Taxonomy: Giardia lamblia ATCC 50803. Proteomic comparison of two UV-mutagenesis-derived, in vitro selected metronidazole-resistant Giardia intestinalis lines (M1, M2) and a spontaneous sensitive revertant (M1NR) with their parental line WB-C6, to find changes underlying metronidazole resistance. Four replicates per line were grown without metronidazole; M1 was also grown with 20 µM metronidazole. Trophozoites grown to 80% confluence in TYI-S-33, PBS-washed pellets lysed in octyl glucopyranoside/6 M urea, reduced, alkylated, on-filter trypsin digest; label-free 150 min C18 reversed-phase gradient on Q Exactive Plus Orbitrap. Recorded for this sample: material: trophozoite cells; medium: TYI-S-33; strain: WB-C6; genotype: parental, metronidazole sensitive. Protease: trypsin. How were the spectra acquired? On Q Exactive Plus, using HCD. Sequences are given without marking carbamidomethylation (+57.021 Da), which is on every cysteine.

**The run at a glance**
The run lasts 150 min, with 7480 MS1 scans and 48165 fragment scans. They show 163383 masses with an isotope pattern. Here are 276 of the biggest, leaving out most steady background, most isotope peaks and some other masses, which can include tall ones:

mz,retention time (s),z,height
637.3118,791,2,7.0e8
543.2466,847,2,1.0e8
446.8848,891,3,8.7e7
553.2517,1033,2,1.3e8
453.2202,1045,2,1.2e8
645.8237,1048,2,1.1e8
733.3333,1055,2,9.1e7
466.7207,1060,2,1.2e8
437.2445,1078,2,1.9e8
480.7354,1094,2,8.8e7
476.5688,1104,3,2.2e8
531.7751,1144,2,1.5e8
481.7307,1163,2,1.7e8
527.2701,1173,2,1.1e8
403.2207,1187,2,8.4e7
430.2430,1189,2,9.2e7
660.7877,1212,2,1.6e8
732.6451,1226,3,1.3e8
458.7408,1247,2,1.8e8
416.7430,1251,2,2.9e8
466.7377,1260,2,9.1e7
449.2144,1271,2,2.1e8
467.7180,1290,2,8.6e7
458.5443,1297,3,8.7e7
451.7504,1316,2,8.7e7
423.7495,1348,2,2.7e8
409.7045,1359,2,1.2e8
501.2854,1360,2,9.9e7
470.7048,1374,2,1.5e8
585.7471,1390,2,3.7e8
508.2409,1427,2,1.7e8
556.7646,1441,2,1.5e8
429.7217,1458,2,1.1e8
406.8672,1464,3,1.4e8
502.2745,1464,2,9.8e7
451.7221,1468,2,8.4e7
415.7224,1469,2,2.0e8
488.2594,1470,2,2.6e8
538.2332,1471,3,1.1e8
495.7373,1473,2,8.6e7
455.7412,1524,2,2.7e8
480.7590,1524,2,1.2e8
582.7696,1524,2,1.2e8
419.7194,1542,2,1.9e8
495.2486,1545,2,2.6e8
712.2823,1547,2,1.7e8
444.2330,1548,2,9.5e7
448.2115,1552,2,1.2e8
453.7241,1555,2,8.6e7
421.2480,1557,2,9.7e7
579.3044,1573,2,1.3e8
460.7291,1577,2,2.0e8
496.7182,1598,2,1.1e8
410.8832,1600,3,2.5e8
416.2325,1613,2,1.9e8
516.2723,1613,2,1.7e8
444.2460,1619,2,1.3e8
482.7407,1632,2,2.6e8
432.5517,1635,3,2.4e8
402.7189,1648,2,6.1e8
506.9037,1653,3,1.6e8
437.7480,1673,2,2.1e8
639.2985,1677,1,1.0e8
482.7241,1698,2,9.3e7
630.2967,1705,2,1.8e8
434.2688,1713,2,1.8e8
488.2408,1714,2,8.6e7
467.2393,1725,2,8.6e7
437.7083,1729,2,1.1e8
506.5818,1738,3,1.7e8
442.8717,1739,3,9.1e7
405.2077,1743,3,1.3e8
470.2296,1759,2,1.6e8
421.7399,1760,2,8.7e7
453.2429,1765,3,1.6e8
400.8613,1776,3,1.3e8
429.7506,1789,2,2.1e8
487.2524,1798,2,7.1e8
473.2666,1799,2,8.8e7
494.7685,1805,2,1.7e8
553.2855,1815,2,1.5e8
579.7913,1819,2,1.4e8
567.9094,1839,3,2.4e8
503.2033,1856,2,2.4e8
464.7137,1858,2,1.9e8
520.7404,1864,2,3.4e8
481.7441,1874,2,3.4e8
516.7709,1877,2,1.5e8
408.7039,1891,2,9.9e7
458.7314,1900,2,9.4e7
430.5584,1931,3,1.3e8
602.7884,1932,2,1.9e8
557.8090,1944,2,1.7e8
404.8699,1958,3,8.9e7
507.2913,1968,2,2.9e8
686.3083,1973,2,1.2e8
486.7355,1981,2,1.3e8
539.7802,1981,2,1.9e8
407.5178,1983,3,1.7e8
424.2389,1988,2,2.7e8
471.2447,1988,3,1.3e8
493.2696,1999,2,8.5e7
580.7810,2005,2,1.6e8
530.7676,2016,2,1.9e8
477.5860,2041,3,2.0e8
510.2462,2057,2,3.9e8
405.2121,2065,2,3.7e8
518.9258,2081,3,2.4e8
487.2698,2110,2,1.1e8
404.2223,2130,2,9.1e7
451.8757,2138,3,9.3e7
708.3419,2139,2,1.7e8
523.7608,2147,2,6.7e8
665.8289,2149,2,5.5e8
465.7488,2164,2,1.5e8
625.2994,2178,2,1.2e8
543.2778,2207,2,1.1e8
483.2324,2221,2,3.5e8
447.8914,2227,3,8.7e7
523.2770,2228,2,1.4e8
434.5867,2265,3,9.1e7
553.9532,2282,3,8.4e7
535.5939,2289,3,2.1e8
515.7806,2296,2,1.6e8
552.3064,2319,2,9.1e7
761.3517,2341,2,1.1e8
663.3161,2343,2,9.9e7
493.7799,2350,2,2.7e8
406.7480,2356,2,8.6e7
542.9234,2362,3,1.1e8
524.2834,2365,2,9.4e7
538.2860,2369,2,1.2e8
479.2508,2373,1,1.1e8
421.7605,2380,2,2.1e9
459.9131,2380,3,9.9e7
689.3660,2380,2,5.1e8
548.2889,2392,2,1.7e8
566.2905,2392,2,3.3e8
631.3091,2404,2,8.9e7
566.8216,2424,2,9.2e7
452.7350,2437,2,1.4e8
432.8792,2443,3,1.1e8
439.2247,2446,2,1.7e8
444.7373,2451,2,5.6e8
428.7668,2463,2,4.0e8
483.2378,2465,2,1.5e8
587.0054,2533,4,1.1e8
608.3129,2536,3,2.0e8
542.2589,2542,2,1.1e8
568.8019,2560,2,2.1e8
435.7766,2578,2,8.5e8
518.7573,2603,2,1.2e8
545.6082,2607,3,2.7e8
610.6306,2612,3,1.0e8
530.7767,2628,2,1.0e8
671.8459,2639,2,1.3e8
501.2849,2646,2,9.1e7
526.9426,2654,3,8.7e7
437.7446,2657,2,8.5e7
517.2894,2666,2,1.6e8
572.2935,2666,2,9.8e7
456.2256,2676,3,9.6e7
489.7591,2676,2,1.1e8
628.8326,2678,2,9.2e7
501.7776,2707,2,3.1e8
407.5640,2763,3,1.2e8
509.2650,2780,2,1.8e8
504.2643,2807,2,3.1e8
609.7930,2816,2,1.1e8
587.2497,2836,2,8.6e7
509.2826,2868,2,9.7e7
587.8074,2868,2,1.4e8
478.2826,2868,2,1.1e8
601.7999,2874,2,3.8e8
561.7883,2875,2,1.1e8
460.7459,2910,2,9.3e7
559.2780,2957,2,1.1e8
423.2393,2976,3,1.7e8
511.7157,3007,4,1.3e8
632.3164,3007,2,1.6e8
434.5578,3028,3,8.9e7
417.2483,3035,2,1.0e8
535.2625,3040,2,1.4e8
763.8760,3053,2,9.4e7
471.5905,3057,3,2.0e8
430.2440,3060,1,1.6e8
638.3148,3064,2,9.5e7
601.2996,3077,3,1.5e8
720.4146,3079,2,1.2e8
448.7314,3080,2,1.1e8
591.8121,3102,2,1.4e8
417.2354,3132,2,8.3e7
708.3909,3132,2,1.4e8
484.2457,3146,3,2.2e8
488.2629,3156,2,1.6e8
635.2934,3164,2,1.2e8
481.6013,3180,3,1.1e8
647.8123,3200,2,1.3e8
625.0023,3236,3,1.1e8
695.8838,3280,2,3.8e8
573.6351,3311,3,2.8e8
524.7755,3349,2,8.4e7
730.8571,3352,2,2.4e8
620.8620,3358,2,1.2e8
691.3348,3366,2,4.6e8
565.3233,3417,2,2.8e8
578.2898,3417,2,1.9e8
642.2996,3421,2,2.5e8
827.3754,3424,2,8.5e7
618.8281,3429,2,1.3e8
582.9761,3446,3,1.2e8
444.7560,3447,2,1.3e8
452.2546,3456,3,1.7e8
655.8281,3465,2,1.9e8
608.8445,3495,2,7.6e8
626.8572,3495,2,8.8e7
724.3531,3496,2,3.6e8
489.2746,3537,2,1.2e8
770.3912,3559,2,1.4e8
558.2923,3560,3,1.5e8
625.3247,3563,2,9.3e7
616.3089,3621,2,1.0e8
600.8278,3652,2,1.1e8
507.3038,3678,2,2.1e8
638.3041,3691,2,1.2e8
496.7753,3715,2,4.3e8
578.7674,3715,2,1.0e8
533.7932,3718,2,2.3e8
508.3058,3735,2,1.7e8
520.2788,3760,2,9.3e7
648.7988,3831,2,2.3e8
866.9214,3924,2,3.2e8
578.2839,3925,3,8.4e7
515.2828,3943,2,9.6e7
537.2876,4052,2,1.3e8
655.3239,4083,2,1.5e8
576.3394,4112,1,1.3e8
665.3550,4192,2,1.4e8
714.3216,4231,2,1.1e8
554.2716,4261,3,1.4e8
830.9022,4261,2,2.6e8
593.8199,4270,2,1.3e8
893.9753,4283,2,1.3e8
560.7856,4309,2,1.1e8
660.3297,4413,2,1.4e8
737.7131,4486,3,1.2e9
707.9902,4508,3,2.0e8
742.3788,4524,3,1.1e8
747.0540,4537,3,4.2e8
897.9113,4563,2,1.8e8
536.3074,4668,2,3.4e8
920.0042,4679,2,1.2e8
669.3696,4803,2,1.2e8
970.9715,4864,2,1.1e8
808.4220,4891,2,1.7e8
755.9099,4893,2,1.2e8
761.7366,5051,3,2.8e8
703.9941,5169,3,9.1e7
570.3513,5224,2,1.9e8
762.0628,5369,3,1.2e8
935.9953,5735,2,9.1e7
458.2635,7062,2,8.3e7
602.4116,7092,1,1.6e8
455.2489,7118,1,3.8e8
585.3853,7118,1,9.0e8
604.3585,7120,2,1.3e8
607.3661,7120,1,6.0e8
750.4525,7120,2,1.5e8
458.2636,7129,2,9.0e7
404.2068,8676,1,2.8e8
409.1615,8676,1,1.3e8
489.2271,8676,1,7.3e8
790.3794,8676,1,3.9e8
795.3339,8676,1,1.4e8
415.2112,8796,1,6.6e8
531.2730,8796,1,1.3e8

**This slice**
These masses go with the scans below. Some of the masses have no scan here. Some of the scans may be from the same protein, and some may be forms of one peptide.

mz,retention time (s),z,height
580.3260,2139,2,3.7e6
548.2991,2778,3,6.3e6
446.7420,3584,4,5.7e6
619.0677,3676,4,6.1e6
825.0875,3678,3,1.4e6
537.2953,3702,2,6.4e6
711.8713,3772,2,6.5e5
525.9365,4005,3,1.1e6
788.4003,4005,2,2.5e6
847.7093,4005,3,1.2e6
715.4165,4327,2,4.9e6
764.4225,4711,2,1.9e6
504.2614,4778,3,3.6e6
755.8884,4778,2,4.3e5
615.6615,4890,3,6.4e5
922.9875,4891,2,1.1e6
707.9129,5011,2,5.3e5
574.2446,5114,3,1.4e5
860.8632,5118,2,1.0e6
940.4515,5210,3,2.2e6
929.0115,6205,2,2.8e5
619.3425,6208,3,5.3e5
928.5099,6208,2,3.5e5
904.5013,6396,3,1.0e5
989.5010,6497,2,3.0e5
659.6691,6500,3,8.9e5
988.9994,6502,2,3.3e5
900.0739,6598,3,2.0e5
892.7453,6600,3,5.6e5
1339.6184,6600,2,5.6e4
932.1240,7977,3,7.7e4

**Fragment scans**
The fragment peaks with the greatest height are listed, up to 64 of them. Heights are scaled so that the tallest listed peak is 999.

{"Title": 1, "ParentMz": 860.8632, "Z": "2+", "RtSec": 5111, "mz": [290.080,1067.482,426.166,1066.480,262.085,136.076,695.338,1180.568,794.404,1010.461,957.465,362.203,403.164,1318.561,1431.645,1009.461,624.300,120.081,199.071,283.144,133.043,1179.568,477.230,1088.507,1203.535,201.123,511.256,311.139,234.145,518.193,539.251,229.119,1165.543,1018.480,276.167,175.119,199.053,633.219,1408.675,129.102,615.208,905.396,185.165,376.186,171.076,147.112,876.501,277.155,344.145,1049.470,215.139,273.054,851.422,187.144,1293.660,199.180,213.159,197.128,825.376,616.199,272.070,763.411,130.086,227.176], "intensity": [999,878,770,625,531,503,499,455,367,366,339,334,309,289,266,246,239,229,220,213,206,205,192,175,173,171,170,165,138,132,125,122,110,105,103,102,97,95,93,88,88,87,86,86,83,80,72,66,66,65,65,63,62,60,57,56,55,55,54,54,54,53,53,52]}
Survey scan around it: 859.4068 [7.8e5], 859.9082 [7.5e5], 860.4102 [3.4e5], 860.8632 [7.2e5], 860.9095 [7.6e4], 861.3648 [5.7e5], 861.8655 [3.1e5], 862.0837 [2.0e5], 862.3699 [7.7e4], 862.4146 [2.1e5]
Possible peptides:
1. CELDDMYVAFDGASK [0.99]
What each peak is: 290.080 is b2 | 262.085 is a2 | 136.076 is imm. Y | 695.338 is y7 | 794.404 is y8 | 957.465 is y9 | 362.203 is y4 | 403.164 is b3 | 1318.561 is y12 | 1431.645 is y13 | 624.300 is y6 | 120.081 is imm. F | 133.043 is a1 | 477.230 is y5 | 1088.507 is y10 | 1203.535 is y11 | 201.123 is int. LD-CO | 234.145 is y2 | 518.193 is b4 | 229.119 is int. LD | 633.219 is b5 | 129.102 is y1-H2O | 615.208 is b5-H2O | 147.112 is y1 | 344.145 is int. LDD | 272.070 is b2-H2O | 130.086 is y1-NH3

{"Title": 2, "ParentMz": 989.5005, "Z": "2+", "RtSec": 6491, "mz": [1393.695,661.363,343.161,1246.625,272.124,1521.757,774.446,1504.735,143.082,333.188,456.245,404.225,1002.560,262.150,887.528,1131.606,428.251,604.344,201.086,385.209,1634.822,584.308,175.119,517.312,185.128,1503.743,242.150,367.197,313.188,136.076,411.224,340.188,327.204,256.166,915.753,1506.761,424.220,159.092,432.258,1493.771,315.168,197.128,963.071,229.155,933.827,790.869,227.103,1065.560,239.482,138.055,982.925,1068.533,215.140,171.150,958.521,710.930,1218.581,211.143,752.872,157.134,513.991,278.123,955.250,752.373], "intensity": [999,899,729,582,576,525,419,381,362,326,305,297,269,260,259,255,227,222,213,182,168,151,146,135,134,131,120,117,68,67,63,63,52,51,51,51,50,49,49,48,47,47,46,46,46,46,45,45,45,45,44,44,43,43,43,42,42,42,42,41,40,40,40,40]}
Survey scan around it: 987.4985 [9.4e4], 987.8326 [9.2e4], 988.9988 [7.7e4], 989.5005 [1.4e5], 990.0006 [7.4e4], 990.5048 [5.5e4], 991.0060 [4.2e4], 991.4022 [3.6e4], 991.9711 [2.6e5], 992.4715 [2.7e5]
Possible peptides:
1. AAEALQFDEDLLGSLAASR at M+1 [0.99]
What each peak is: 1393.695 is y13 | 661.363 is y7 | 343.161 is b4 | 1246.625 is y12 | 272.124 is b3 | 1521.757 is y14 | 774.446 is y8 | 1504.735 is y14-NH3 | 143.082 is b2 | 333.188 is y3 | 456.245 is b5 | 404.225 is y4 | 1002.560 is y10 | 262.150 is y2 | 887.528 is y9 | 1131.606 is y11 | 428.251 is a5 | 604.344 is y6 | 201.086 is int. AE | 385.209 is int. AEAL | 1634.822 is y15 | 584.308 is b6 | 175.119 is y1 | 517.312 is y5 | 185.128 is int. AL | 1503.743 is y14-H2O | 242.150 is int. LQ | 313.188 is int. ALQ | 256.166 is int. LAA | 315.168 is a4 | 752.872 is y14-NH3++ | 157.134 is int. AL-CO | 752.373 is y14-H2O++

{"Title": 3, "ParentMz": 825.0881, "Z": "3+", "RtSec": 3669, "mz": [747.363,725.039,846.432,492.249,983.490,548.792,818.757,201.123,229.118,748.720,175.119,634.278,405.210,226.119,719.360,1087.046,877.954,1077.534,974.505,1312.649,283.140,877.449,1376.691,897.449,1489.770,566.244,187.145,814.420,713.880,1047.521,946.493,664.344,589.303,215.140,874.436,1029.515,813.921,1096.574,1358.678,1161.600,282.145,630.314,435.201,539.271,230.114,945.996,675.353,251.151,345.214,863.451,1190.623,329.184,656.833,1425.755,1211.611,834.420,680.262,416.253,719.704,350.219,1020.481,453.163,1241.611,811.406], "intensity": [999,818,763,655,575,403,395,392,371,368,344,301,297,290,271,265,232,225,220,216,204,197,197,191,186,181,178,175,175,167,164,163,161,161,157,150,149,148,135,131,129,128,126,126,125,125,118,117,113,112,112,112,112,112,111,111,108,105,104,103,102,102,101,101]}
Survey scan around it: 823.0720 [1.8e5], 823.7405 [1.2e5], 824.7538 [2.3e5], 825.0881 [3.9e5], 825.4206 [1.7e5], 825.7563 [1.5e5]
Possible peptides:
1. EVAPQGHGTAVLTDIHVINDTER at M+1 [0.99]
What each peak is: 747.363 is y6 | 725.039 is y20+++ | 846.432 is y7 | 492.249 is y8++ | 983.490 is y8 | 548.792 is y9++ | 818.757 is precursor-H2O+++ | 201.123 is a2 | 229.118 is b2 | 748.720 is y21+++ | 175.119 is y1 | 634.278 is y5 | 405.210 is y3 | 226.119 is int. PQ | 719.360 is b7 | 1087.046 is y20++ | 877.954 is y16++ 13C | 974.505 is y18++ | 1312.649 is y11 | 283.140 is int. PQG | 877.449 is y16++ | 1376.691 is b14 | 1489.770 is b15 | 187.145 is int. LT-CO | 814.420 is b16++ 13C | 1047.521 is b11 | 946.493 is y17++ 13C | 215.140 is int. LT | 1029.515 is b11-H2O | 813.921 is b16++ | 1096.574 is y9 | 1358.678 is b14-H2O | 282.145 is b3-H2O | 230.114 is int. GTA | 945.996 is y17++ | 251.151 is int. IH | 863.451 is b17++ | 329.184 is int. GTAV | 656.833 is y11++ | 1425.755 is y12 | 1211.611 is y10 | 350.219 is int. IHV

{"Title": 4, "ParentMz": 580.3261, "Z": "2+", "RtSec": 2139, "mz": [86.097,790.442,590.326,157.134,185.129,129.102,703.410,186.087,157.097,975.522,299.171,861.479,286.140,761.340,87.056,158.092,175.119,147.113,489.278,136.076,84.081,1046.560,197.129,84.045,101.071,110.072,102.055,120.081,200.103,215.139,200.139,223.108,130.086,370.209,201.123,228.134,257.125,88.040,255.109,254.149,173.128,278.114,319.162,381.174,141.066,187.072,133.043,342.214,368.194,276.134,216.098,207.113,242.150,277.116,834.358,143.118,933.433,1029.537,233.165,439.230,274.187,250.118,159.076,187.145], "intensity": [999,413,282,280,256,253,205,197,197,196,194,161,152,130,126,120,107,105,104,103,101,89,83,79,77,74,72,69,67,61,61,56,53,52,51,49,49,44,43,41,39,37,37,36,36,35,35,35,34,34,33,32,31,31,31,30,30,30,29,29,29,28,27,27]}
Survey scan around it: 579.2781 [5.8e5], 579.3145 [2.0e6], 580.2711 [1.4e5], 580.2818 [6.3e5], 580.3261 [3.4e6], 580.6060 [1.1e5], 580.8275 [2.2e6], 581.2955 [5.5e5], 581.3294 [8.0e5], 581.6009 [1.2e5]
Possible peptides:
1. IANASLTSQVR [0.99]
What each peak is: 86.097 is imm. L/I | 790.442 is y7 | 590.326 is y5 | 157.134 is a2 | 185.129 is b2 | 703.410 is y6 | 186.087 is int. AN | 975.522 is y9 | 299.171 is b3 | 861.479 is y8 | 87.056 is imm. N | 158.092 is y1-NH3 | 175.119 is y1 | 489.278 is y4 | 1046.560 is y10 | 197.129 is int. LT-H2O | 84.045 is imm. Q-NH3 | 101.071 is imm. Q | 215.139 is int. LT | 200.139 is int. QV-CO | 370.209 is b4 | 201.123 is int. SL | 228.134 is int. QV | 257.125 is int. ANA | 173.128 is int. SL-CO | 141.066 is int. AS-H2O | 342.214 is a4 | 216.098 is int. SQ | 1029.537 is y10-NH3 | 439.230 is b5-H2O | 274.187 is y2 | 159.076 is int. AS | 187.145 is int. LT-CO

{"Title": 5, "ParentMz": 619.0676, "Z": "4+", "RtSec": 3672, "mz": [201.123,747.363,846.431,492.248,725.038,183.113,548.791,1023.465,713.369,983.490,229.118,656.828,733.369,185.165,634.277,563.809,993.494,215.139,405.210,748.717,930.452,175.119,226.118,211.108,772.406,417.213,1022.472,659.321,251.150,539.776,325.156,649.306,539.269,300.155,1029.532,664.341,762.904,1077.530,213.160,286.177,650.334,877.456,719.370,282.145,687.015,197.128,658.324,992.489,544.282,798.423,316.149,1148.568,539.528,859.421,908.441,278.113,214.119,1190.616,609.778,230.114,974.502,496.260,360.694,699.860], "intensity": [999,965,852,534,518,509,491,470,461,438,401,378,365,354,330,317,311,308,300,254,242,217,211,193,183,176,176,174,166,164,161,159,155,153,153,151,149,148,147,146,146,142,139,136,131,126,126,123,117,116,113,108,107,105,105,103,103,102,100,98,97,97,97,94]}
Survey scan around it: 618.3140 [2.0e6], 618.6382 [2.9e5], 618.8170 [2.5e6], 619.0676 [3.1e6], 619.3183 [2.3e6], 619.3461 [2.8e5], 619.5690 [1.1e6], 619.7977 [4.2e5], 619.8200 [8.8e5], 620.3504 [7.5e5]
Possible peptides:
1. EVAPQGHGTAVLTDIHVINDTER at M+1 [0.99]
What each peak is: 201.123 is a2 | 747.363 is y6 | 846.431 is y7 | 492.248 is y8++ | 725.038 is y20+++ | 548.791 is y9++ | 713.369 is y12++ | 983.490 is y8 | 229.118 is b2 | 656.828 is y11++ | 185.165 is int. VL-CO | 634.277 is y5 | 215.139 is int. LT | 405.210 is y3 | 748.717 is y21+++ | 175.119 is y1 | 226.118 is int. PQ | 211.108 is b2-H2O | 251.150 is int. IH | 300.155 is b3 | 762.904 is y13++ | 213.160 is int. VL | 877.456 is y16++ | 282.145 is b3-H2O | 197.128 is int. LT-H2O | 798.423 is y14++ | 230.114 is int. GTA | 974.502 is y18++

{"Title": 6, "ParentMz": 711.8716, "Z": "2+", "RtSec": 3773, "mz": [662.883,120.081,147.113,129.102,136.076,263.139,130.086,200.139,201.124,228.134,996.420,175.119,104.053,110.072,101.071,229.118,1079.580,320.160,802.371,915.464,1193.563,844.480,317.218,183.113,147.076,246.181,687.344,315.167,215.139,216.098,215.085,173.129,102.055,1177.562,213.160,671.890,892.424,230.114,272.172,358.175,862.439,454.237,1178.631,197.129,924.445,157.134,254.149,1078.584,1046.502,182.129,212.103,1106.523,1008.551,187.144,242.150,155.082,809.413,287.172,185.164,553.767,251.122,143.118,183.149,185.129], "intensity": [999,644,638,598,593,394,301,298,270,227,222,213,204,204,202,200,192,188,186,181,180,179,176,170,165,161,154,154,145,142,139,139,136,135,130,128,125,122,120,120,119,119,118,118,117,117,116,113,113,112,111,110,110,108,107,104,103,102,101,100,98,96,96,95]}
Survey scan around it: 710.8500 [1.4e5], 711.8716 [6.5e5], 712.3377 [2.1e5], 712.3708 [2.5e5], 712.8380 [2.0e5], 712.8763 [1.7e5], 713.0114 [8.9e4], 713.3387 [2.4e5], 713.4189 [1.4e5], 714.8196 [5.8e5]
Possible peptides:
1. LRDS[Phospho]LLNVDAVK [0.80]
2. something else [0.20]
What each peak is: 662.883 is precursor-H3PO4++ | 147.113 is y1 | 129.102 is y1-H2O | 130.086 is y1-NH3 | 1079.580 is b10-H3PO4 | 317.218 is y3 | 246.181 is y2 | 1177.562 is b10 | 892.424 is b7 | 454.237 is b4-H3PO4 | 1106.523 is b9 | 1008.551 is b9-H3PO4 | 553.767 is b9++

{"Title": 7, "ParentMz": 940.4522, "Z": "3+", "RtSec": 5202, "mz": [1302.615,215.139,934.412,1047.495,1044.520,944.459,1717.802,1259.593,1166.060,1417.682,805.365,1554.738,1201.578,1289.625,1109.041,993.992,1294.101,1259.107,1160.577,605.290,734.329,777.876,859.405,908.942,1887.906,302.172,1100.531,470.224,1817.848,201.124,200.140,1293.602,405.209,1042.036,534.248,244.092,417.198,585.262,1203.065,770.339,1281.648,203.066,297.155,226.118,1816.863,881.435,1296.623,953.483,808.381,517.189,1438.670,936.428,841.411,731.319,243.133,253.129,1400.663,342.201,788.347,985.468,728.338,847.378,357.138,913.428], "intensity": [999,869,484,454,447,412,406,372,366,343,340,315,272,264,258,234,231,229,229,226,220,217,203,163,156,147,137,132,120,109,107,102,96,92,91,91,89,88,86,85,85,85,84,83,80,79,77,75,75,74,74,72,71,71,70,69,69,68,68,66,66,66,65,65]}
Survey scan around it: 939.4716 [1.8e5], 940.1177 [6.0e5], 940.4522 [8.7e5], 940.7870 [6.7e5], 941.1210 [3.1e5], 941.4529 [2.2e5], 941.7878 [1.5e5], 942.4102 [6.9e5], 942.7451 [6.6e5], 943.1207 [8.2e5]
Possible peptides:
1. TLSDANETVAVYHQEIIEAEAETER at M+1 [0.99]
What each peak is: 1302.615 is y23++ | 215.139 is b2 | 934.412 is y8 | 1047.495 is y9 | 1044.520 is y18++ | 944.459 is y16++ | 1717.802 is y14 | 1166.060 is y20++ | 1417.682 is y12 | 805.365 is y7 | 1554.738 is y13 | 1201.578 is y21++ | 1289.625 is y11 | 1109.041 is y19++ | 993.992 is y17++ | 1294.101 is y23-NH3++ | 1160.577 is y10 | 605.290 is y5 | 734.329 is y6 | 777.876 is y13++ | 859.405 is y14++ | 908.942 is y15++ | 1887.906 is y16 | 302.172 is b3 | 1100.531 is y19-NH3++ | 470.224 is b5-H2O | 201.124 is int. LS | 1293.602 is y23-H2O++ | 405.209 is y3 | 534.248 is y4 | 244.092 is int. NE | 417.198 is b4 | 203.066 is int. SD | 1816.863 is y15 | 731.319 is b7 | 243.133 is int. EI | 1400.663 is y12-NH3 | 788.347 is y7-NH3 | 985.468 is y17-NH3++ | 913.428 is b9-H2O

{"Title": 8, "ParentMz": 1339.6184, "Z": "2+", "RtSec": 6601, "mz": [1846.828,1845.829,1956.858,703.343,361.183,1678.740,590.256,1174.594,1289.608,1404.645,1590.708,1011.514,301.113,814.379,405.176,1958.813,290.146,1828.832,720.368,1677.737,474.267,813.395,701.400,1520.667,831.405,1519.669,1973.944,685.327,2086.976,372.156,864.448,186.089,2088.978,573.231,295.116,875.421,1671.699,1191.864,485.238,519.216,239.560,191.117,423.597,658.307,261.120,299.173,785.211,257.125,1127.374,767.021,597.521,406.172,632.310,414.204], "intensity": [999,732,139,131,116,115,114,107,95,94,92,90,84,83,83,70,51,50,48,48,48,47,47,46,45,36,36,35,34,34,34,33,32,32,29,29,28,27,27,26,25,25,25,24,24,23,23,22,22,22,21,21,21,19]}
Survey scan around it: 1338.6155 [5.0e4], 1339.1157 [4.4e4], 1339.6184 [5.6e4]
Possible peptides:
1. AFADGQLQPASADDDYFYNLLADR at M+2 [0.99]
What each peak is: 1846.828 is y16 13C | 1845.829 is y16 | 1956.858 is y17-NH3 | 703.343 is b7 | 361.183 is y3 | 1678.740 is y14 13C | 590.256 is b6 | 1174.594 is y9 | 1289.608 is y10 | 1404.645 is y11 | 1590.708 is y13 | 1011.514 is y8 | 301.113 is int. DGQ | 814.379 is b8-NH3 | 405.176 is b4 | 1958.813 is b18-NH3 | 290.146 is b3 | 1677.737 is y14 | 474.267 is y4 | 813.395 is b8-H2O | 701.400 is y6 | 1520.667 is y12 13C | 831.405 is b8 | 1519.669 is y12 | 685.327 is b7-H2O | 2086.976 is y18 | 864.448 is y7 | 186.089 is int. GQ | 573.231 is b6-NH3 | 191.117 is a2 | 299.173 is int. GQL

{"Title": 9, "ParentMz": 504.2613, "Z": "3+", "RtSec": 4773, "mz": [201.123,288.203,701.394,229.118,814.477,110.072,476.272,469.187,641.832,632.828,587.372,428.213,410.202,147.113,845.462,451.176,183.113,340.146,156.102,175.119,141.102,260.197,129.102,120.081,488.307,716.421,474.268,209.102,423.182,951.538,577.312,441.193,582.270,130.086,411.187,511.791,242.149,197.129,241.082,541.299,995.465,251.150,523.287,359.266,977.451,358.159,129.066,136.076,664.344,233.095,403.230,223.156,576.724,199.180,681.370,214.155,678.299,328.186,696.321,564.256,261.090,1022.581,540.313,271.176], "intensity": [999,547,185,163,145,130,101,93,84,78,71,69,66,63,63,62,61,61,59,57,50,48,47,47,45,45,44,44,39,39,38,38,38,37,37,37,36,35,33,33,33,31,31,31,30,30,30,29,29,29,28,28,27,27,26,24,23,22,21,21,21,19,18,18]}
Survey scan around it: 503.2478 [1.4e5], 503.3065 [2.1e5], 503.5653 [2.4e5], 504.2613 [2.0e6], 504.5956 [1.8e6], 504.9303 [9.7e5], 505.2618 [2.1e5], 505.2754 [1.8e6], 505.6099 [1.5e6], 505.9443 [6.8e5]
Possible peptides:
1. DIEMAHINIADLR [0.99]
What each peak is: 201.123 is a2 | 288.203 is y2 | 701.394 is y6 | 229.118 is b2 | 814.477 is y7 | 110.072 is imm. H | 476.272 is y8++ | 469.187 is int. EMAH | 641.832 is y11++ | 632.828 is y11-H2O++ | 340.146 is int. MAH | 175.119 is y1 | 474.268 is y4 | 209.102 is int. AH | 951.538 is y8 | 577.312 is y10++ | 511.791 is y9++ | 251.150 is int. HI | 358.159 is b3 | 233.095 is int. EM-CO | 403.230 is y3 | 223.156 is int. HI-CO | 261.090 is int. EM | 1022.581 is y9 | 271.176 is y2-NH3

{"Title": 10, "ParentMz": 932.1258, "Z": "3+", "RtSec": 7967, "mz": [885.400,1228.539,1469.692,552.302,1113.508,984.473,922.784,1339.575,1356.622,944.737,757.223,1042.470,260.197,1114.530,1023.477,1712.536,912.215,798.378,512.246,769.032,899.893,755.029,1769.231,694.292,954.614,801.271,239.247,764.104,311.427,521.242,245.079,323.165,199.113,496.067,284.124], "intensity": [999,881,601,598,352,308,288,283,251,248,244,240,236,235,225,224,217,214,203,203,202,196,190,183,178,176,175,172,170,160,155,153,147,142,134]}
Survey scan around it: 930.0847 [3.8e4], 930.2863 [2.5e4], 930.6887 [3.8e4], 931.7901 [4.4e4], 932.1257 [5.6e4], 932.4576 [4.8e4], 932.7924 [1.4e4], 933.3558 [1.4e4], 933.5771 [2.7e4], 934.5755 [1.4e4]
Possible peptides:
1. LATEYAYQTLAVLQDEVSDMYELK at M+1 [0.90]
What each peak is: 885.400 is y7 | 1228.539 is y10 | 1469.692 is y12 | 552.302 is y4 | 1113.508 is y9 | 984.473 is y8 | 1339.575 is y11-NH3 | 1356.622 is y11 | 260.197 is y2 | 1023.477 is b9-H2O | 798.378 is y6 | 245.079 is int. DE

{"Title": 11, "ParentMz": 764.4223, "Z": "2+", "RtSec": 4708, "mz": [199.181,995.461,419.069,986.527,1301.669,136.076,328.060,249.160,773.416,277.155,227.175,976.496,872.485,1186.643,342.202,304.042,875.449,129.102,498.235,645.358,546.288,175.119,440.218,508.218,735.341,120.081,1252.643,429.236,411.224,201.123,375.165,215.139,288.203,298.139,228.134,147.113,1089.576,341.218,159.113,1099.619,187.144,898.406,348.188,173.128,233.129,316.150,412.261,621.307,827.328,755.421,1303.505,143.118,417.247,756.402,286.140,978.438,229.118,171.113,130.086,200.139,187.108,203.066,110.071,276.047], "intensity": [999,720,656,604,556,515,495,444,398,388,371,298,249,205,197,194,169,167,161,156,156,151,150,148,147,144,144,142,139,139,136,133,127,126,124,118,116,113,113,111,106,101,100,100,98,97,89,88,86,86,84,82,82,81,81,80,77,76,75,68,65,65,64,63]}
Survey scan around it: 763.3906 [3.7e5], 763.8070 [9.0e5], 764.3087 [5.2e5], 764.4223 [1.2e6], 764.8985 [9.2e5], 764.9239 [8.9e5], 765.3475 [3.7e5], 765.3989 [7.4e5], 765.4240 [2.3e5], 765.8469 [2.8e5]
Possible peptides:
1. LIDSLNVQVEELR [0.99]
What each peak is: 199.181 is a2 | 986.527 is y8 | 1301.669 is y11 | 773.416 is y6 | 227.175 is b2 | 872.485 is y7 | 1186.643 is y10 | 342.202 is b3 | 645.358 is y5 | 546.288 is y4 | 175.119 is y1 | 429.236 is b4 | 411.224 is b4-H2O | 288.203 is y2 | 298.139 is int. IDS-H2O | 1099.619 is y9 | 316.150 is int. IDS | 417.247 is y3

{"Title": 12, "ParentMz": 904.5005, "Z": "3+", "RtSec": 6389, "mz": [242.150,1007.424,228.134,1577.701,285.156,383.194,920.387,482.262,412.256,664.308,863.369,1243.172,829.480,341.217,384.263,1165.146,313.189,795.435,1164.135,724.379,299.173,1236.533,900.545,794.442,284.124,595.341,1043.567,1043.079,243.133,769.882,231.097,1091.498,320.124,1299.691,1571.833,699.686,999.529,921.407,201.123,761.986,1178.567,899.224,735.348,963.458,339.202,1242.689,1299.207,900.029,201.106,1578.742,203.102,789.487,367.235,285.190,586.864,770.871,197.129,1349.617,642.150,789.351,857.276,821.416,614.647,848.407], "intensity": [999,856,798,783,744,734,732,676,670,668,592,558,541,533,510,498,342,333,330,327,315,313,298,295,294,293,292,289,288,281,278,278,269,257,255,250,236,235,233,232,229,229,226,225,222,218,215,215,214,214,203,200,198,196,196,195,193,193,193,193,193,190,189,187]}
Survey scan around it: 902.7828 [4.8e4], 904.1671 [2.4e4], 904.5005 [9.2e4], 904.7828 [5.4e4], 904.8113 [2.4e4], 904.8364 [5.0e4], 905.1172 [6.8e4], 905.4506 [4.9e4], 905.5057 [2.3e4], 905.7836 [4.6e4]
Possible peptides:
1. INGVEISTVLLEKDEQIAGLQEALK at M+1 [0.85]
2. something else [0.15]
What each peak is: 228.134 is b2 | 285.156 is b3 | 829.480 is y8 | 1164.135 is y21++ | 1043.079 is y19++ | 1571.833 is y14 | 1299.207 is y24++

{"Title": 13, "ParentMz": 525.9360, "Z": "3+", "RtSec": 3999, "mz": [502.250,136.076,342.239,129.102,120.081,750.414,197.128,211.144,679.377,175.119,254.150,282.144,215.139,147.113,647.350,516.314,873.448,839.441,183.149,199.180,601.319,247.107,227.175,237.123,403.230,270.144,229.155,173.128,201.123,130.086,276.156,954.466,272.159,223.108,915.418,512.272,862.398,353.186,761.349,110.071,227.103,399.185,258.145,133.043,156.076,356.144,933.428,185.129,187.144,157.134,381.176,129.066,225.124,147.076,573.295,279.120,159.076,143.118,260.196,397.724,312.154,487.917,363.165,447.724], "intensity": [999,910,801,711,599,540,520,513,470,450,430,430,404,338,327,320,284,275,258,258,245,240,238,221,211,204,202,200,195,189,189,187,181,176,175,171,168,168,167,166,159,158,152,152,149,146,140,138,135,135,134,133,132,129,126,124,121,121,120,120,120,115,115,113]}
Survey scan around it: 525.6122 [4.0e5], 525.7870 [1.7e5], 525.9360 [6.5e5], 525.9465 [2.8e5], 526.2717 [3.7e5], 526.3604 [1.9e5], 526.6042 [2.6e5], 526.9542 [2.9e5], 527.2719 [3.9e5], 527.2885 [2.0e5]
Possible peptides:
1. EISSIIATCVPEEK [0.99]
What each peak is: 502.250 is y4 | 129.102 is y1-H2O | 215.139 is a2 | 147.113 is y1 | 601.319 is y5 | 130.086 is y1-NH3 | 276.156 is y2 | 915.418 is y8-H2O | 512.272 is b5-H2O | 862.398 is y7 | 761.349 is y6 | 399.185 is b4-H2O | 258.145 is y2-H2O | 133.043 is imm. C(cam) | 356.144 is int. PEE | 933.428 is y8 | 381.176 is y6++ | 225.124 is b2-H2O | 312.154 is b3-H2O

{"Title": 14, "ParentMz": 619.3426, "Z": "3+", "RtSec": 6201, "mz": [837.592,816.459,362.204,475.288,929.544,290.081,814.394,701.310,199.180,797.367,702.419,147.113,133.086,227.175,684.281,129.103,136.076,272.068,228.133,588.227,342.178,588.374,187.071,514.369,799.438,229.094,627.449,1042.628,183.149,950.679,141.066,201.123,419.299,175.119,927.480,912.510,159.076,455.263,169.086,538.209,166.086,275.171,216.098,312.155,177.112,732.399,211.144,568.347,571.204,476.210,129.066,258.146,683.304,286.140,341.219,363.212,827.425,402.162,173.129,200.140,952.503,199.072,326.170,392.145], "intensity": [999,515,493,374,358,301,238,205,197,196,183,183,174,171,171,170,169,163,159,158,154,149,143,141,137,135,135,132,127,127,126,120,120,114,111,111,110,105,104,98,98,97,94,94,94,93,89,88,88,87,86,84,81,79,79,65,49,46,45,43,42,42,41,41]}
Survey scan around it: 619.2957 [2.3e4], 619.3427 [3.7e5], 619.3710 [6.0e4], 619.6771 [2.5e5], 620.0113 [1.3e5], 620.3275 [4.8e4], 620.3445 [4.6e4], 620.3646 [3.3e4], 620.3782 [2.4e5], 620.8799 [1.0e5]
Possible peptides:
1. ADNSAEILLLNNIISQK [0.99]
What each peak is: 816.459 is y7 | 362.204 is y3 | 475.288 is y4 | 929.544 is y8 | 814.394 is b8 | 701.310 is b7 | 199.180 is int. IL-CO | 797.367 is b8-NH3 | 702.419 is y6 | 147.113 is y1 | 227.175 is int. IL | 684.281 is b7-NH3 | 129.103 is y1-H2O | 228.133 is int. LN | 588.227 is b6 | 342.178 is int. LNN | 588.374 is y5 | 187.071 is b2 | 799.438 is y7-NH3 | 229.094 is int. NN | 1042.628 is y9 | 201.123 is int. IS | 927.480 is b9 | 912.510 is y8-NH3 | 159.076 is a2 | 455.263 is int. LLNN | 275.171 is y2 | 216.098 is int. SQ | 571.204 is b6-NH3 | 258.146 is y2-NH3 | 683.304 is b7-H2O | 341.219 is int. LLN | 402.162 is int. NSAE | 173.129 is int. IS-CO | 200.140 is int. LN-CO

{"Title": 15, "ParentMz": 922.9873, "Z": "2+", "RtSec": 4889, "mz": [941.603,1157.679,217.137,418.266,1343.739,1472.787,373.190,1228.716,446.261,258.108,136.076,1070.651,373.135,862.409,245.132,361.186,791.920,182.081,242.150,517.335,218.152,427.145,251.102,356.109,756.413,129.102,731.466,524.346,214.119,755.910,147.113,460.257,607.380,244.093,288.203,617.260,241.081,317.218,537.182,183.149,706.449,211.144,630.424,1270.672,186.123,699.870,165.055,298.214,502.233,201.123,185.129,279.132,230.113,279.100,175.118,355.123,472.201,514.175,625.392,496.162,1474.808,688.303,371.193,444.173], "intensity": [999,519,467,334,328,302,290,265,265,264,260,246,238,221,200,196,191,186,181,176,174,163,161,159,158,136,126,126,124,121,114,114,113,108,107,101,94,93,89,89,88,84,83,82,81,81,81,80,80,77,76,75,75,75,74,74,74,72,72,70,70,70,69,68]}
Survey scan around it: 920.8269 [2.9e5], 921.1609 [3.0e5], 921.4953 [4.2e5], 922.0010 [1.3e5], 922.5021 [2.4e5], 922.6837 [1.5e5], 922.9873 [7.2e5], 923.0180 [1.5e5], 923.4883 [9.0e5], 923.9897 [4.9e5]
Possible peptides:
1. MLQEDASEPLTLVTVAK [0.99]
What each peak is: 941.603 is y9 | 1157.679 is y11 | 217.137 is a2 | 418.266 is y4 | 1343.739 is y13 | 1472.787 is y14 | 373.190 is b3 | 1228.716 is y12 | 258.108 is int. QE | 1070.651 is y10 | 373.135 is int. QED | 245.132 is b2 | 791.920 is y15-H2O++ | 242.150 is int. LQ | 517.335 is y5 | 218.152 is y2 | 129.102 is y1-H2O | 731.466 is y7 | 524.346 is int. PLTLV | 147.113 is y1 | 617.260 is b5 | 317.218 is y3 | 183.149 is int. PL-CO | 211.144 is int. PL | 630.424 is y6 | 502.233 is b4 | 201.123 is y2-NH3 | 230.113 is int. QE-CO | 355.123 is int. QED-H2O | 625.392 is int. PLTLVT | 688.303 is b6 | 371.193 is int. LQE | 444.173 is int. QEDA

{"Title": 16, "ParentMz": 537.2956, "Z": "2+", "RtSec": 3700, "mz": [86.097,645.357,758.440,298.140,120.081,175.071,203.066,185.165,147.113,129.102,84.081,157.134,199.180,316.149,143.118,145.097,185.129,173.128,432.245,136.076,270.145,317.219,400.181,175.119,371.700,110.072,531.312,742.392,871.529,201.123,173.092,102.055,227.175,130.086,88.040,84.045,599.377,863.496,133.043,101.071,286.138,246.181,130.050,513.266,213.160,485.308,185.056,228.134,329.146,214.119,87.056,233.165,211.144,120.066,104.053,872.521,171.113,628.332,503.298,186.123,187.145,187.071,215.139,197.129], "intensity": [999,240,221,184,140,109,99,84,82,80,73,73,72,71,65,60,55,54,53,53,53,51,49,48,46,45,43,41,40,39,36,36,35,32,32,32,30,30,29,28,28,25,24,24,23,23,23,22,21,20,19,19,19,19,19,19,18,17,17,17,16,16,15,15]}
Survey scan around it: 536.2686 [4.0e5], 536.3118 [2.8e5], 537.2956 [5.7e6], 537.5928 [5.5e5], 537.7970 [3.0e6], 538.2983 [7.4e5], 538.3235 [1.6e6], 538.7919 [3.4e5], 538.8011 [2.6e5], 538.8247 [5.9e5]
Possible peptides:
1. DSLLNVDAVK [0.99]
What each peak is: 86.097 is imm. L/I | 645.357 is y6 | 758.440 is y7 | 298.140 is b3-H2O | 175.071 is a2 | 203.066 is b2 | 147.113 is y1 | 129.102 is y1-H2O | 84.081 is imm. K-NH3 | 199.180 is int. LL-CO | 316.149 is b3 | 143.118 is int. AV-CO | 173.128 is int. SL-CO | 432.245 is y4 | 317.219 is y3 | 400.181 is int. NVDA | 531.312 is y5 | 871.529 is y8 | 201.123 is int. SL | 227.175 is int. LL | 130.086 is y1-NH3 | 88.040 is a1 | 286.138 is int. VDA | 246.181 is y2 | 185.056 is b2-H2O | 228.134 is int. LN | 329.146 is int. NVD | 214.119 is int. NV | 87.056 is imm. N | 171.113 is int. AV | 628.332 is y6-NH3 | 186.123 is int. NV-CO | 187.071 is int. DA

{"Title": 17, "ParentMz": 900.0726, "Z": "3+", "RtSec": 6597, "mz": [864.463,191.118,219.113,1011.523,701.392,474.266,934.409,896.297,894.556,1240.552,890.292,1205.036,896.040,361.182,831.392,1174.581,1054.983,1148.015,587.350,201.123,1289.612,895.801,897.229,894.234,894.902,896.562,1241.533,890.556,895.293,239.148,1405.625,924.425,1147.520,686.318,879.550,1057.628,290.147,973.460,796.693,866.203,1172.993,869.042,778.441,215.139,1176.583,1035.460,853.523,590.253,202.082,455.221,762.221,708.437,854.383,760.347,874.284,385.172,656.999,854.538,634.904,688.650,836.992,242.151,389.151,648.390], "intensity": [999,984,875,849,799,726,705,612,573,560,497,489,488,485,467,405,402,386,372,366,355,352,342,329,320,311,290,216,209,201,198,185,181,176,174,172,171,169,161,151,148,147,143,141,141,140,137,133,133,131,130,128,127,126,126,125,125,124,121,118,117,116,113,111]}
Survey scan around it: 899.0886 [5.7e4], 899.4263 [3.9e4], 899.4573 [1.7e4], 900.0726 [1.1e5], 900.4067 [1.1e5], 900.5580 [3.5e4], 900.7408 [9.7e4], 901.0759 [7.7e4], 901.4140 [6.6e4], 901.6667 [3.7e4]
Possible peptides:
1. AFADGQLQPASADDDYFYNLLADR plus a sodium ion in place of a proton (+21.982 Da), site not determined [0.90]
What each peak is: 864.463 is y7 | 191.118 is a2 | 219.113 is b2 | 1011.523 is y8 | 701.392 is y6 | 474.266 is y4 | 934.409 is y16++ | 1240.552 is y22++ | 1205.036 is y21++ | 361.182 is y3 | 831.392 is b8 | 1174.581 is y9 | 1054.983 is y18++ | 1148.015 is y20++ 13C | 587.350 is y5 | 1289.612 is y10 | 1147.520 is y20++ | 686.318 is b7-NH3 | 290.147 is b3 | 590.253 is b6 | 242.151 is int. QL

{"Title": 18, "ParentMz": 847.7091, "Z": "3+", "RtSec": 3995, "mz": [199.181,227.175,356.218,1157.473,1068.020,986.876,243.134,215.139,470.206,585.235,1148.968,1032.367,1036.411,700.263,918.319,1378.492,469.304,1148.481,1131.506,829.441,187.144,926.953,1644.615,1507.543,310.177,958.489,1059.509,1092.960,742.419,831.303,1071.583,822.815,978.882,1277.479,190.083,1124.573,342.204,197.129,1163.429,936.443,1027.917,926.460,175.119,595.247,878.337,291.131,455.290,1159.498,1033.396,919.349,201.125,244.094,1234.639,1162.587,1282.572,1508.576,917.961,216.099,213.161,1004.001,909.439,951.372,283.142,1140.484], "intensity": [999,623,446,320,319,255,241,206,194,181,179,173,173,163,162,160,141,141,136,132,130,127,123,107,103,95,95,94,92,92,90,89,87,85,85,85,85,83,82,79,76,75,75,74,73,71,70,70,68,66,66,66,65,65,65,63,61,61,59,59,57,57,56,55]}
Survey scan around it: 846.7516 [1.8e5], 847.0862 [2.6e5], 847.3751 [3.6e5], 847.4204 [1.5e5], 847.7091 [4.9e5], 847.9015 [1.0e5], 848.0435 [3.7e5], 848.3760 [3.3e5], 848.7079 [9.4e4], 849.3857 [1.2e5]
Possible peptides:
1. IIELVAEQHETNMNSMDDCYK at M+1 [0.99]
What each peak is: 199.181 is a2 | 227.175 is b2 | 356.218 is b3 | 1157.473 is y19++ | 986.876 is y16++ | 243.134 is int. IE | 215.139 is int. IE-CO | 470.206 is y3 | 585.235 is y4 | 1148.968 is y19-NH3++ | 1032.367 is y8 | 1036.411 is y17++ | 700.263 is y5 | 918.319 is y7 | 1378.492 is y11 | 469.304 is b4 | 1148.481 is y19-H2O++ | 1644.615 is y13 | 1507.543 is y12 | 310.177 is y2 | 1092.960 is y18++ | 831.303 is y6 | 822.815 is y13++ | 1277.479 is y10 | 342.204 is int. ELV | 1163.429 is y9 | 1027.917 is y17-NH3++ | 878.337 is y14-NH3++ | 455.290 is int. IELV | 216.099 is int. TN | 213.161 is int. LV | 951.372 is y15++

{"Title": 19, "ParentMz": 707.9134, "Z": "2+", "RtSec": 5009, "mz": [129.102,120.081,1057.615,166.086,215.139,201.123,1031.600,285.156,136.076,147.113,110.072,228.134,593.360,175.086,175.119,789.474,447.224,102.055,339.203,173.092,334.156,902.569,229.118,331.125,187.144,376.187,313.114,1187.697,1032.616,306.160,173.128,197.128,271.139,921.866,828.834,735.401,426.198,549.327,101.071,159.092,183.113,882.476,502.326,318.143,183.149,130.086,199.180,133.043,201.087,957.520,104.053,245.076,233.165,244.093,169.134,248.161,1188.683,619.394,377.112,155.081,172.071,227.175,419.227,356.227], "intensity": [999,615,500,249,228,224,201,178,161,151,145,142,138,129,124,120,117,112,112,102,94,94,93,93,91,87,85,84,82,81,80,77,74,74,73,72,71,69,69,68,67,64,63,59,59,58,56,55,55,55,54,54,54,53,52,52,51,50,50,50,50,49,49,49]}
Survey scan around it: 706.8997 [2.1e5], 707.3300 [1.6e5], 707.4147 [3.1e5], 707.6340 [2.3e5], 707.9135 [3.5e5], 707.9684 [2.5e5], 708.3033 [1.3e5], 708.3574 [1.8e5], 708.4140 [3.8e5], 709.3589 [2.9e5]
Possible peptides:
1. INGVEISTVLLEK [0.90]
What each peak is: 129.102 is y1-H2O | 1031.600 is y9 | 285.156 is b3 | 147.113 is y1 | 228.134 is b2 | 789.474 is y7 | 102.055 is imm. E | 902.569 is y8 | 1187.697 is y11 | 502.326 is y4 | 130.086 is y1-NH3

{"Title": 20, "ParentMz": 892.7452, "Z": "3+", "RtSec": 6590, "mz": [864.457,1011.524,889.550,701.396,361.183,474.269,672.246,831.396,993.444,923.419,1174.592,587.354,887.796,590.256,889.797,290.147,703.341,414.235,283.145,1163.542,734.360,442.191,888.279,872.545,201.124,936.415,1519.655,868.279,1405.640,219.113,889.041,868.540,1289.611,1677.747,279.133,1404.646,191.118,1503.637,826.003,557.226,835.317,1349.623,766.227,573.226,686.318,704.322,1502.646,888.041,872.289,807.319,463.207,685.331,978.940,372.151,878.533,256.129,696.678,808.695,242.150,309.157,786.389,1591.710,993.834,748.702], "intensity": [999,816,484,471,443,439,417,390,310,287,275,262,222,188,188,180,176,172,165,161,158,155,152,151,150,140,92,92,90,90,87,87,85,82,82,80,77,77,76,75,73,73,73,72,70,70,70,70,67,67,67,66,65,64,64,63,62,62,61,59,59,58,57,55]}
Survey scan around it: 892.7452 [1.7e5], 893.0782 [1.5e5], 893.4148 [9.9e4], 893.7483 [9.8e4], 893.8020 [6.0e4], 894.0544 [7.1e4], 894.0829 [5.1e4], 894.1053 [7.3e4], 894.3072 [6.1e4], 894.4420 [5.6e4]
Relative to scan 17, this peptide measures about 21.98 Da lighter. Shared peaks include scan 17's y3, y4, y5, y6, y7, y8, y9 and y10. Shifted by that mass, divided by the ion's charge: scan 17's y16++ to 923.419.
Possible peptides:
1. AFADGQLQPASADDDYFYNLLADR [0.99]
What each peak is: 864.457 is y7 | 1011.524 is y8 | 701.396 is y6 | 361.183 is y3 | 474.269 is y4 | 831.396 is b8 | 923.419 is y16++ | 1174.592 is y9 | 587.354 is y5 | 590.256 is b6 | 290.147 is b3 | 703.341 is b7 | 442.191 is int. PASAD | 1519.655 is y12 | 1405.640 is y11 13C | 219.113 is b2 | 1289.611 is y10 | 1677.747 is y14 | 1404.646 is y11 | 191.118 is a2 | 1503.637 is b15 13C | 573.226 is b6-NH3 | 686.318 is b7-NH3 | 1502.646 is b15 | 685.331 is b7-H2O | 978.940 is y17-NH3++ | 372.151 is int. ADGQ | 256.129 is int. PAS | 242.150 is int. QL

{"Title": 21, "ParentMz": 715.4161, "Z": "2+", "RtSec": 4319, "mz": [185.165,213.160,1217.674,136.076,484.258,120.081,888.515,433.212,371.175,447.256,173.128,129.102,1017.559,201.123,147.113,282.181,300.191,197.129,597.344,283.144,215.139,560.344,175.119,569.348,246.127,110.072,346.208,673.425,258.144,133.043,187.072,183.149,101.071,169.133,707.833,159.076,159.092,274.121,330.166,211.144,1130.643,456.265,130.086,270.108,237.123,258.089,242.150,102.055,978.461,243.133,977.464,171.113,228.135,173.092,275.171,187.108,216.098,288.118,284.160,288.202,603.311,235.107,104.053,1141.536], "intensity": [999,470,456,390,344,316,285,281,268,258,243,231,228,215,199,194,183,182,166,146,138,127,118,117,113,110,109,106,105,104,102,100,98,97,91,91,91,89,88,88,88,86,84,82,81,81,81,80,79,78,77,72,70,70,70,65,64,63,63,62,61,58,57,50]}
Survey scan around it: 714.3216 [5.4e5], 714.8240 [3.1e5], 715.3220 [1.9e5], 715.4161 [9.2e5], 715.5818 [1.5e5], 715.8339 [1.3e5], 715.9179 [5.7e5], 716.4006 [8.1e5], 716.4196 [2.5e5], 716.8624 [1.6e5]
Possible peptides:
1. IVSLESQLLTAQK [0.99]
What each peak is: 185.165 is a2 | 213.160 is b2 | 1217.674 is y11 | 888.515 is y8 | 447.256 is y4 | 173.128 is int. SL-CO | 129.102 is y1-H2O | 1017.559 is y9 | 201.123 is int. SL | 147.113 is y1 | 282.181 is b3-H2O | 300.191 is b3 | 197.129 is int. LT-H2O | 215.139 is int. LT | 560.344 is y5 | 346.208 is y3 | 673.425 is y6 | 258.144 is y2-NH3 | 101.071 is imm. Q | 330.166 is int. SLE | 1130.643 is y10 | 130.086 is y1-NH3 | 242.150 is int. QL | 102.055 is imm. E | 243.133 is int. LE | 173.092 is int. TA | 275.171 is y2 | 187.108 is int. VS | 216.098 is int. SQ

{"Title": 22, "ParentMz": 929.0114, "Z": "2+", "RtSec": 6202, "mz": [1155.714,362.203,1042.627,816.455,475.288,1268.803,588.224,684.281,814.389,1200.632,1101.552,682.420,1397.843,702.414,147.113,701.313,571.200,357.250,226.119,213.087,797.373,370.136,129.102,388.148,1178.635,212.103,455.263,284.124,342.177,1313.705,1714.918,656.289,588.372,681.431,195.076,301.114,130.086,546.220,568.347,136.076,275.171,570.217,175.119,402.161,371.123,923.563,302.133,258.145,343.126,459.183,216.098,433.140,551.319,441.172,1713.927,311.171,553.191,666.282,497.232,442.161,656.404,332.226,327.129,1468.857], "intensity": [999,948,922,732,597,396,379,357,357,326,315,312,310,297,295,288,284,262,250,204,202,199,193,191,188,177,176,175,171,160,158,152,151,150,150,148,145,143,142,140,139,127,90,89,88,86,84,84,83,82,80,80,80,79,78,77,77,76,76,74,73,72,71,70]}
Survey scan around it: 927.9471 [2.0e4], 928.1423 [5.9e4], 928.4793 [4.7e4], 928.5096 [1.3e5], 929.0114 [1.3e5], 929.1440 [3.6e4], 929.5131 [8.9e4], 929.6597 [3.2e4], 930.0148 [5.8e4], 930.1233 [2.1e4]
Possible peptides:
1. ADNSAEILLLNNIISQK at M+1 [0.99]
What each peak is: 1155.714 is y10 | 362.203 is y3 | 1042.627 is y9 | 816.455 is y7 | 475.288 is y4 | 1268.803 is y11 | 588.224 is b6 | 684.281 is b7-NH3 | 814.389 is b8 | 1397.843 is y12 | 702.414 is y6 | 147.113 is y1 | 701.313 is b7 | 571.200 is b6-NH3 | 797.373 is b8-NH3 | 370.136 is b4-H2O | 129.102 is y1-H2O | 388.148 is b4 | 455.263 is int. LLNN | 342.177 is int. LNN | 588.372 is y5 | 301.114 is b3 | 130.086 is y1-NH3 | 275.171 is y2 | 570.217 is b6-H2O | 402.161 is int. NSAE | 371.123 is b4-NH3 | 258.145 is y2-NH3 | 459.183 is b5 | 216.098 is int. SQ | 441.172 is b5-H2O | 442.161 is b5-NH3 | 1468.857 is y13

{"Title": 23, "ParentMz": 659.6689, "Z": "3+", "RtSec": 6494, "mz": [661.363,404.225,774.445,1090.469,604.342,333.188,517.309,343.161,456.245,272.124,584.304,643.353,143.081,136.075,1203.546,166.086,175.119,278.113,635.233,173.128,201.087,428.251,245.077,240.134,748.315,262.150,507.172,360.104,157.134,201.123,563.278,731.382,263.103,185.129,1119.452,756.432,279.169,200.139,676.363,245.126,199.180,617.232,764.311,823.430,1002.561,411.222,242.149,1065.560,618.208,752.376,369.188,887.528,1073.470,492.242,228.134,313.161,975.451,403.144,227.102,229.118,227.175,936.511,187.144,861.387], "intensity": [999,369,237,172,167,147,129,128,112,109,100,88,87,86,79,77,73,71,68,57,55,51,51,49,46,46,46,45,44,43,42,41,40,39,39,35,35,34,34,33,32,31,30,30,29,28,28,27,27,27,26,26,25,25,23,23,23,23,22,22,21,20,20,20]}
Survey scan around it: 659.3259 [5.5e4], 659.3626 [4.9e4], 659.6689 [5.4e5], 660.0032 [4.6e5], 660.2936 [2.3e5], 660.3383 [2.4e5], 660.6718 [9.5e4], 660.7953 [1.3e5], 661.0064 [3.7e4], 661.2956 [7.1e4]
Possible peptides:
1. AAEALQFDEDLLGSLAASR [0.99]
What each peak is: 661.363 is y7 | 404.225 is y4 | 774.445 is y8 | 1090.469 is b10 | 604.342 is y6 | 333.188 is y3 | 517.309 is y5 | 343.161 is b4 | 456.245 is b5 | 272.124 is b3 | 584.304 is b6 | 643.353 is y7-H2O | 143.081 is b2 | 1203.546 is b11 | 175.119 is y1 | 173.128 is int. SL-CO | 201.087 is int. AE | 428.251 is a5 | 245.077 is int. DE | 262.150 is y2 | 507.172 is int. FDED | 360.104 is int. DED | 157.134 is int. AL-CO | 201.123 is int. SL | 263.103 is int. FD | 185.129 is int. AL | 756.432 is y8-H2O | 245.126 is y2-NH3 | 199.180 is int. LL-CO | 1002.561 is y10 | 242.149 is int. LQ | 752.376 is y14-H2O++ | 887.528 is y9 | 229.118 is int. DL | 227.175 is int. LL

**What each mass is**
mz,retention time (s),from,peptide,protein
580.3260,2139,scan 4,IANASLTSQVR,Coiled-coil protein (A0A644F565)
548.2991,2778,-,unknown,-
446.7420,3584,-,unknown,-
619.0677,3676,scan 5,EVAPQGHGTAVLTDIHVINDTER at M+1,Coiled-coil protein (A0A644F565)
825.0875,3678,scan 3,EVAPQGHGTAVLTDIHVINDTER at M+1,Coiled-coil protein (A0A644F565)
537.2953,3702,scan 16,DSLLNVDAVK,Coiled-coil protein (A0A644F565)
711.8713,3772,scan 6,LRDS[Phospho]LLNVDAVK (uncertain),"Coiled-coil protein (A0A644F565), if the peptide is right"
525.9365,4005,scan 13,EISSIIATCVPEEK,Coiled-coil protein (A0A644F565)
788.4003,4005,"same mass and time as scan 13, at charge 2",EISSIIATCVPEEK,Coiled-coil protein (A0A644F565)
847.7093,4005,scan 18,IIELVAEQHETNMNSMDDCYK at M+1,Coiled-coil protein (A0A644F565)
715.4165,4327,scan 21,IVSLESQLLTAQK,Coiled-coil protein (A0A644F565)
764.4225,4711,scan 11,LIDSLNVQVEELR,Coiled-coil protein (A0A644F565)
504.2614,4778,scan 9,DIEMAHINIADLR,Coiled-coil protein (A0A644F565)
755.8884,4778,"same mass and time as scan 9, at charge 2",DIEMAHINIADLR,Coiled-coil protein (A0A644F565)
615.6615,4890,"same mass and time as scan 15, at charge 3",MLQEDASEPLTLVTVAK,Coiled-coil protein (A0A644F565)
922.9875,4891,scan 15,MLQEDASEPLTLVTVAK,Coiled-coil protein (A0A644F565)
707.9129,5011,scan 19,INGVEISTVLLEK,Coiled-coil protein (A0A644F565)
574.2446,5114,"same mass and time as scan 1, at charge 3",CELDDMYVAFDGASK,Coiled-coil protein (A0A644F565)
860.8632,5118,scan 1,CELDDMYVAFDGASK,Coiled-coil protein (A0A644F565)
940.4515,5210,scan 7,TLSDANETVAVYHQEIIEAEAETER at M+1,Coiled-coil protein (A0A644F565)
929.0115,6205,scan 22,ADNSAEILLLNNIISQK at M+1,Coiled-coil protein (A0A644F565)
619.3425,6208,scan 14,ADNSAEILLLNNIISQK,Coiled-coil protein (A0A644F565)
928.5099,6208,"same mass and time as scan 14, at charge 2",ADNSAEILLLNNIISQK,Coiled-coil protein (A0A644F565)
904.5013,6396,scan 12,INGVEISTVLLEKDEQIAGLQEALK at M+1,Coiled-coil protein (A0A644F565)
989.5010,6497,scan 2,AAEALQFDEDLLGSLAASR at M+1,Coiled-coil protein (A0A644F565)
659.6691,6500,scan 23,AAEALQFDEDLLGSLAASR,Coiled-coil protein (A0A644F565)
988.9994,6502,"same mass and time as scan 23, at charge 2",AAEALQFDEDLLGSLAASR,Coiled-coil protein (A0A644F565)
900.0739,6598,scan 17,"AFADGQLQPASADDDYFYNLLADR plus a sodium ion in place of a proton (+21.982 Da), site not determined",Coiled-coil protein (A0A644F565)
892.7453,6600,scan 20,AFADGQLQPASADDDYFYNLLADR,Coiled-coil protein (A0A644F565)
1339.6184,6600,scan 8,AFADGQLQPASADDDYFYNLLADR at M+2,Coiled-coil protein (A0A644F565)
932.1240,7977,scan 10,LATEYAYQTLAVLQDEVSDMYELK at M+1,Coiled-coil protein (A0A644F565)

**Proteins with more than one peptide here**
- Scans 1, 2, 3, 4, 5, 7, 8, 9, 10, 11, 12, 13, 14, 15, 16, 17, 18, 19, 20, 21, 22 and 23: 17 peptides of Coiled-coil protein (GL50803_0015591, A0A644F565). These scans cover residues 28-46, 281-294, 380-396, 406-418, 488-502, 509-543, 553-575, 584-621, 624-633, 835-851, 884-917, 989-1013 and 1049-1072 of its 1595 residues. Scan 6 may belong here too.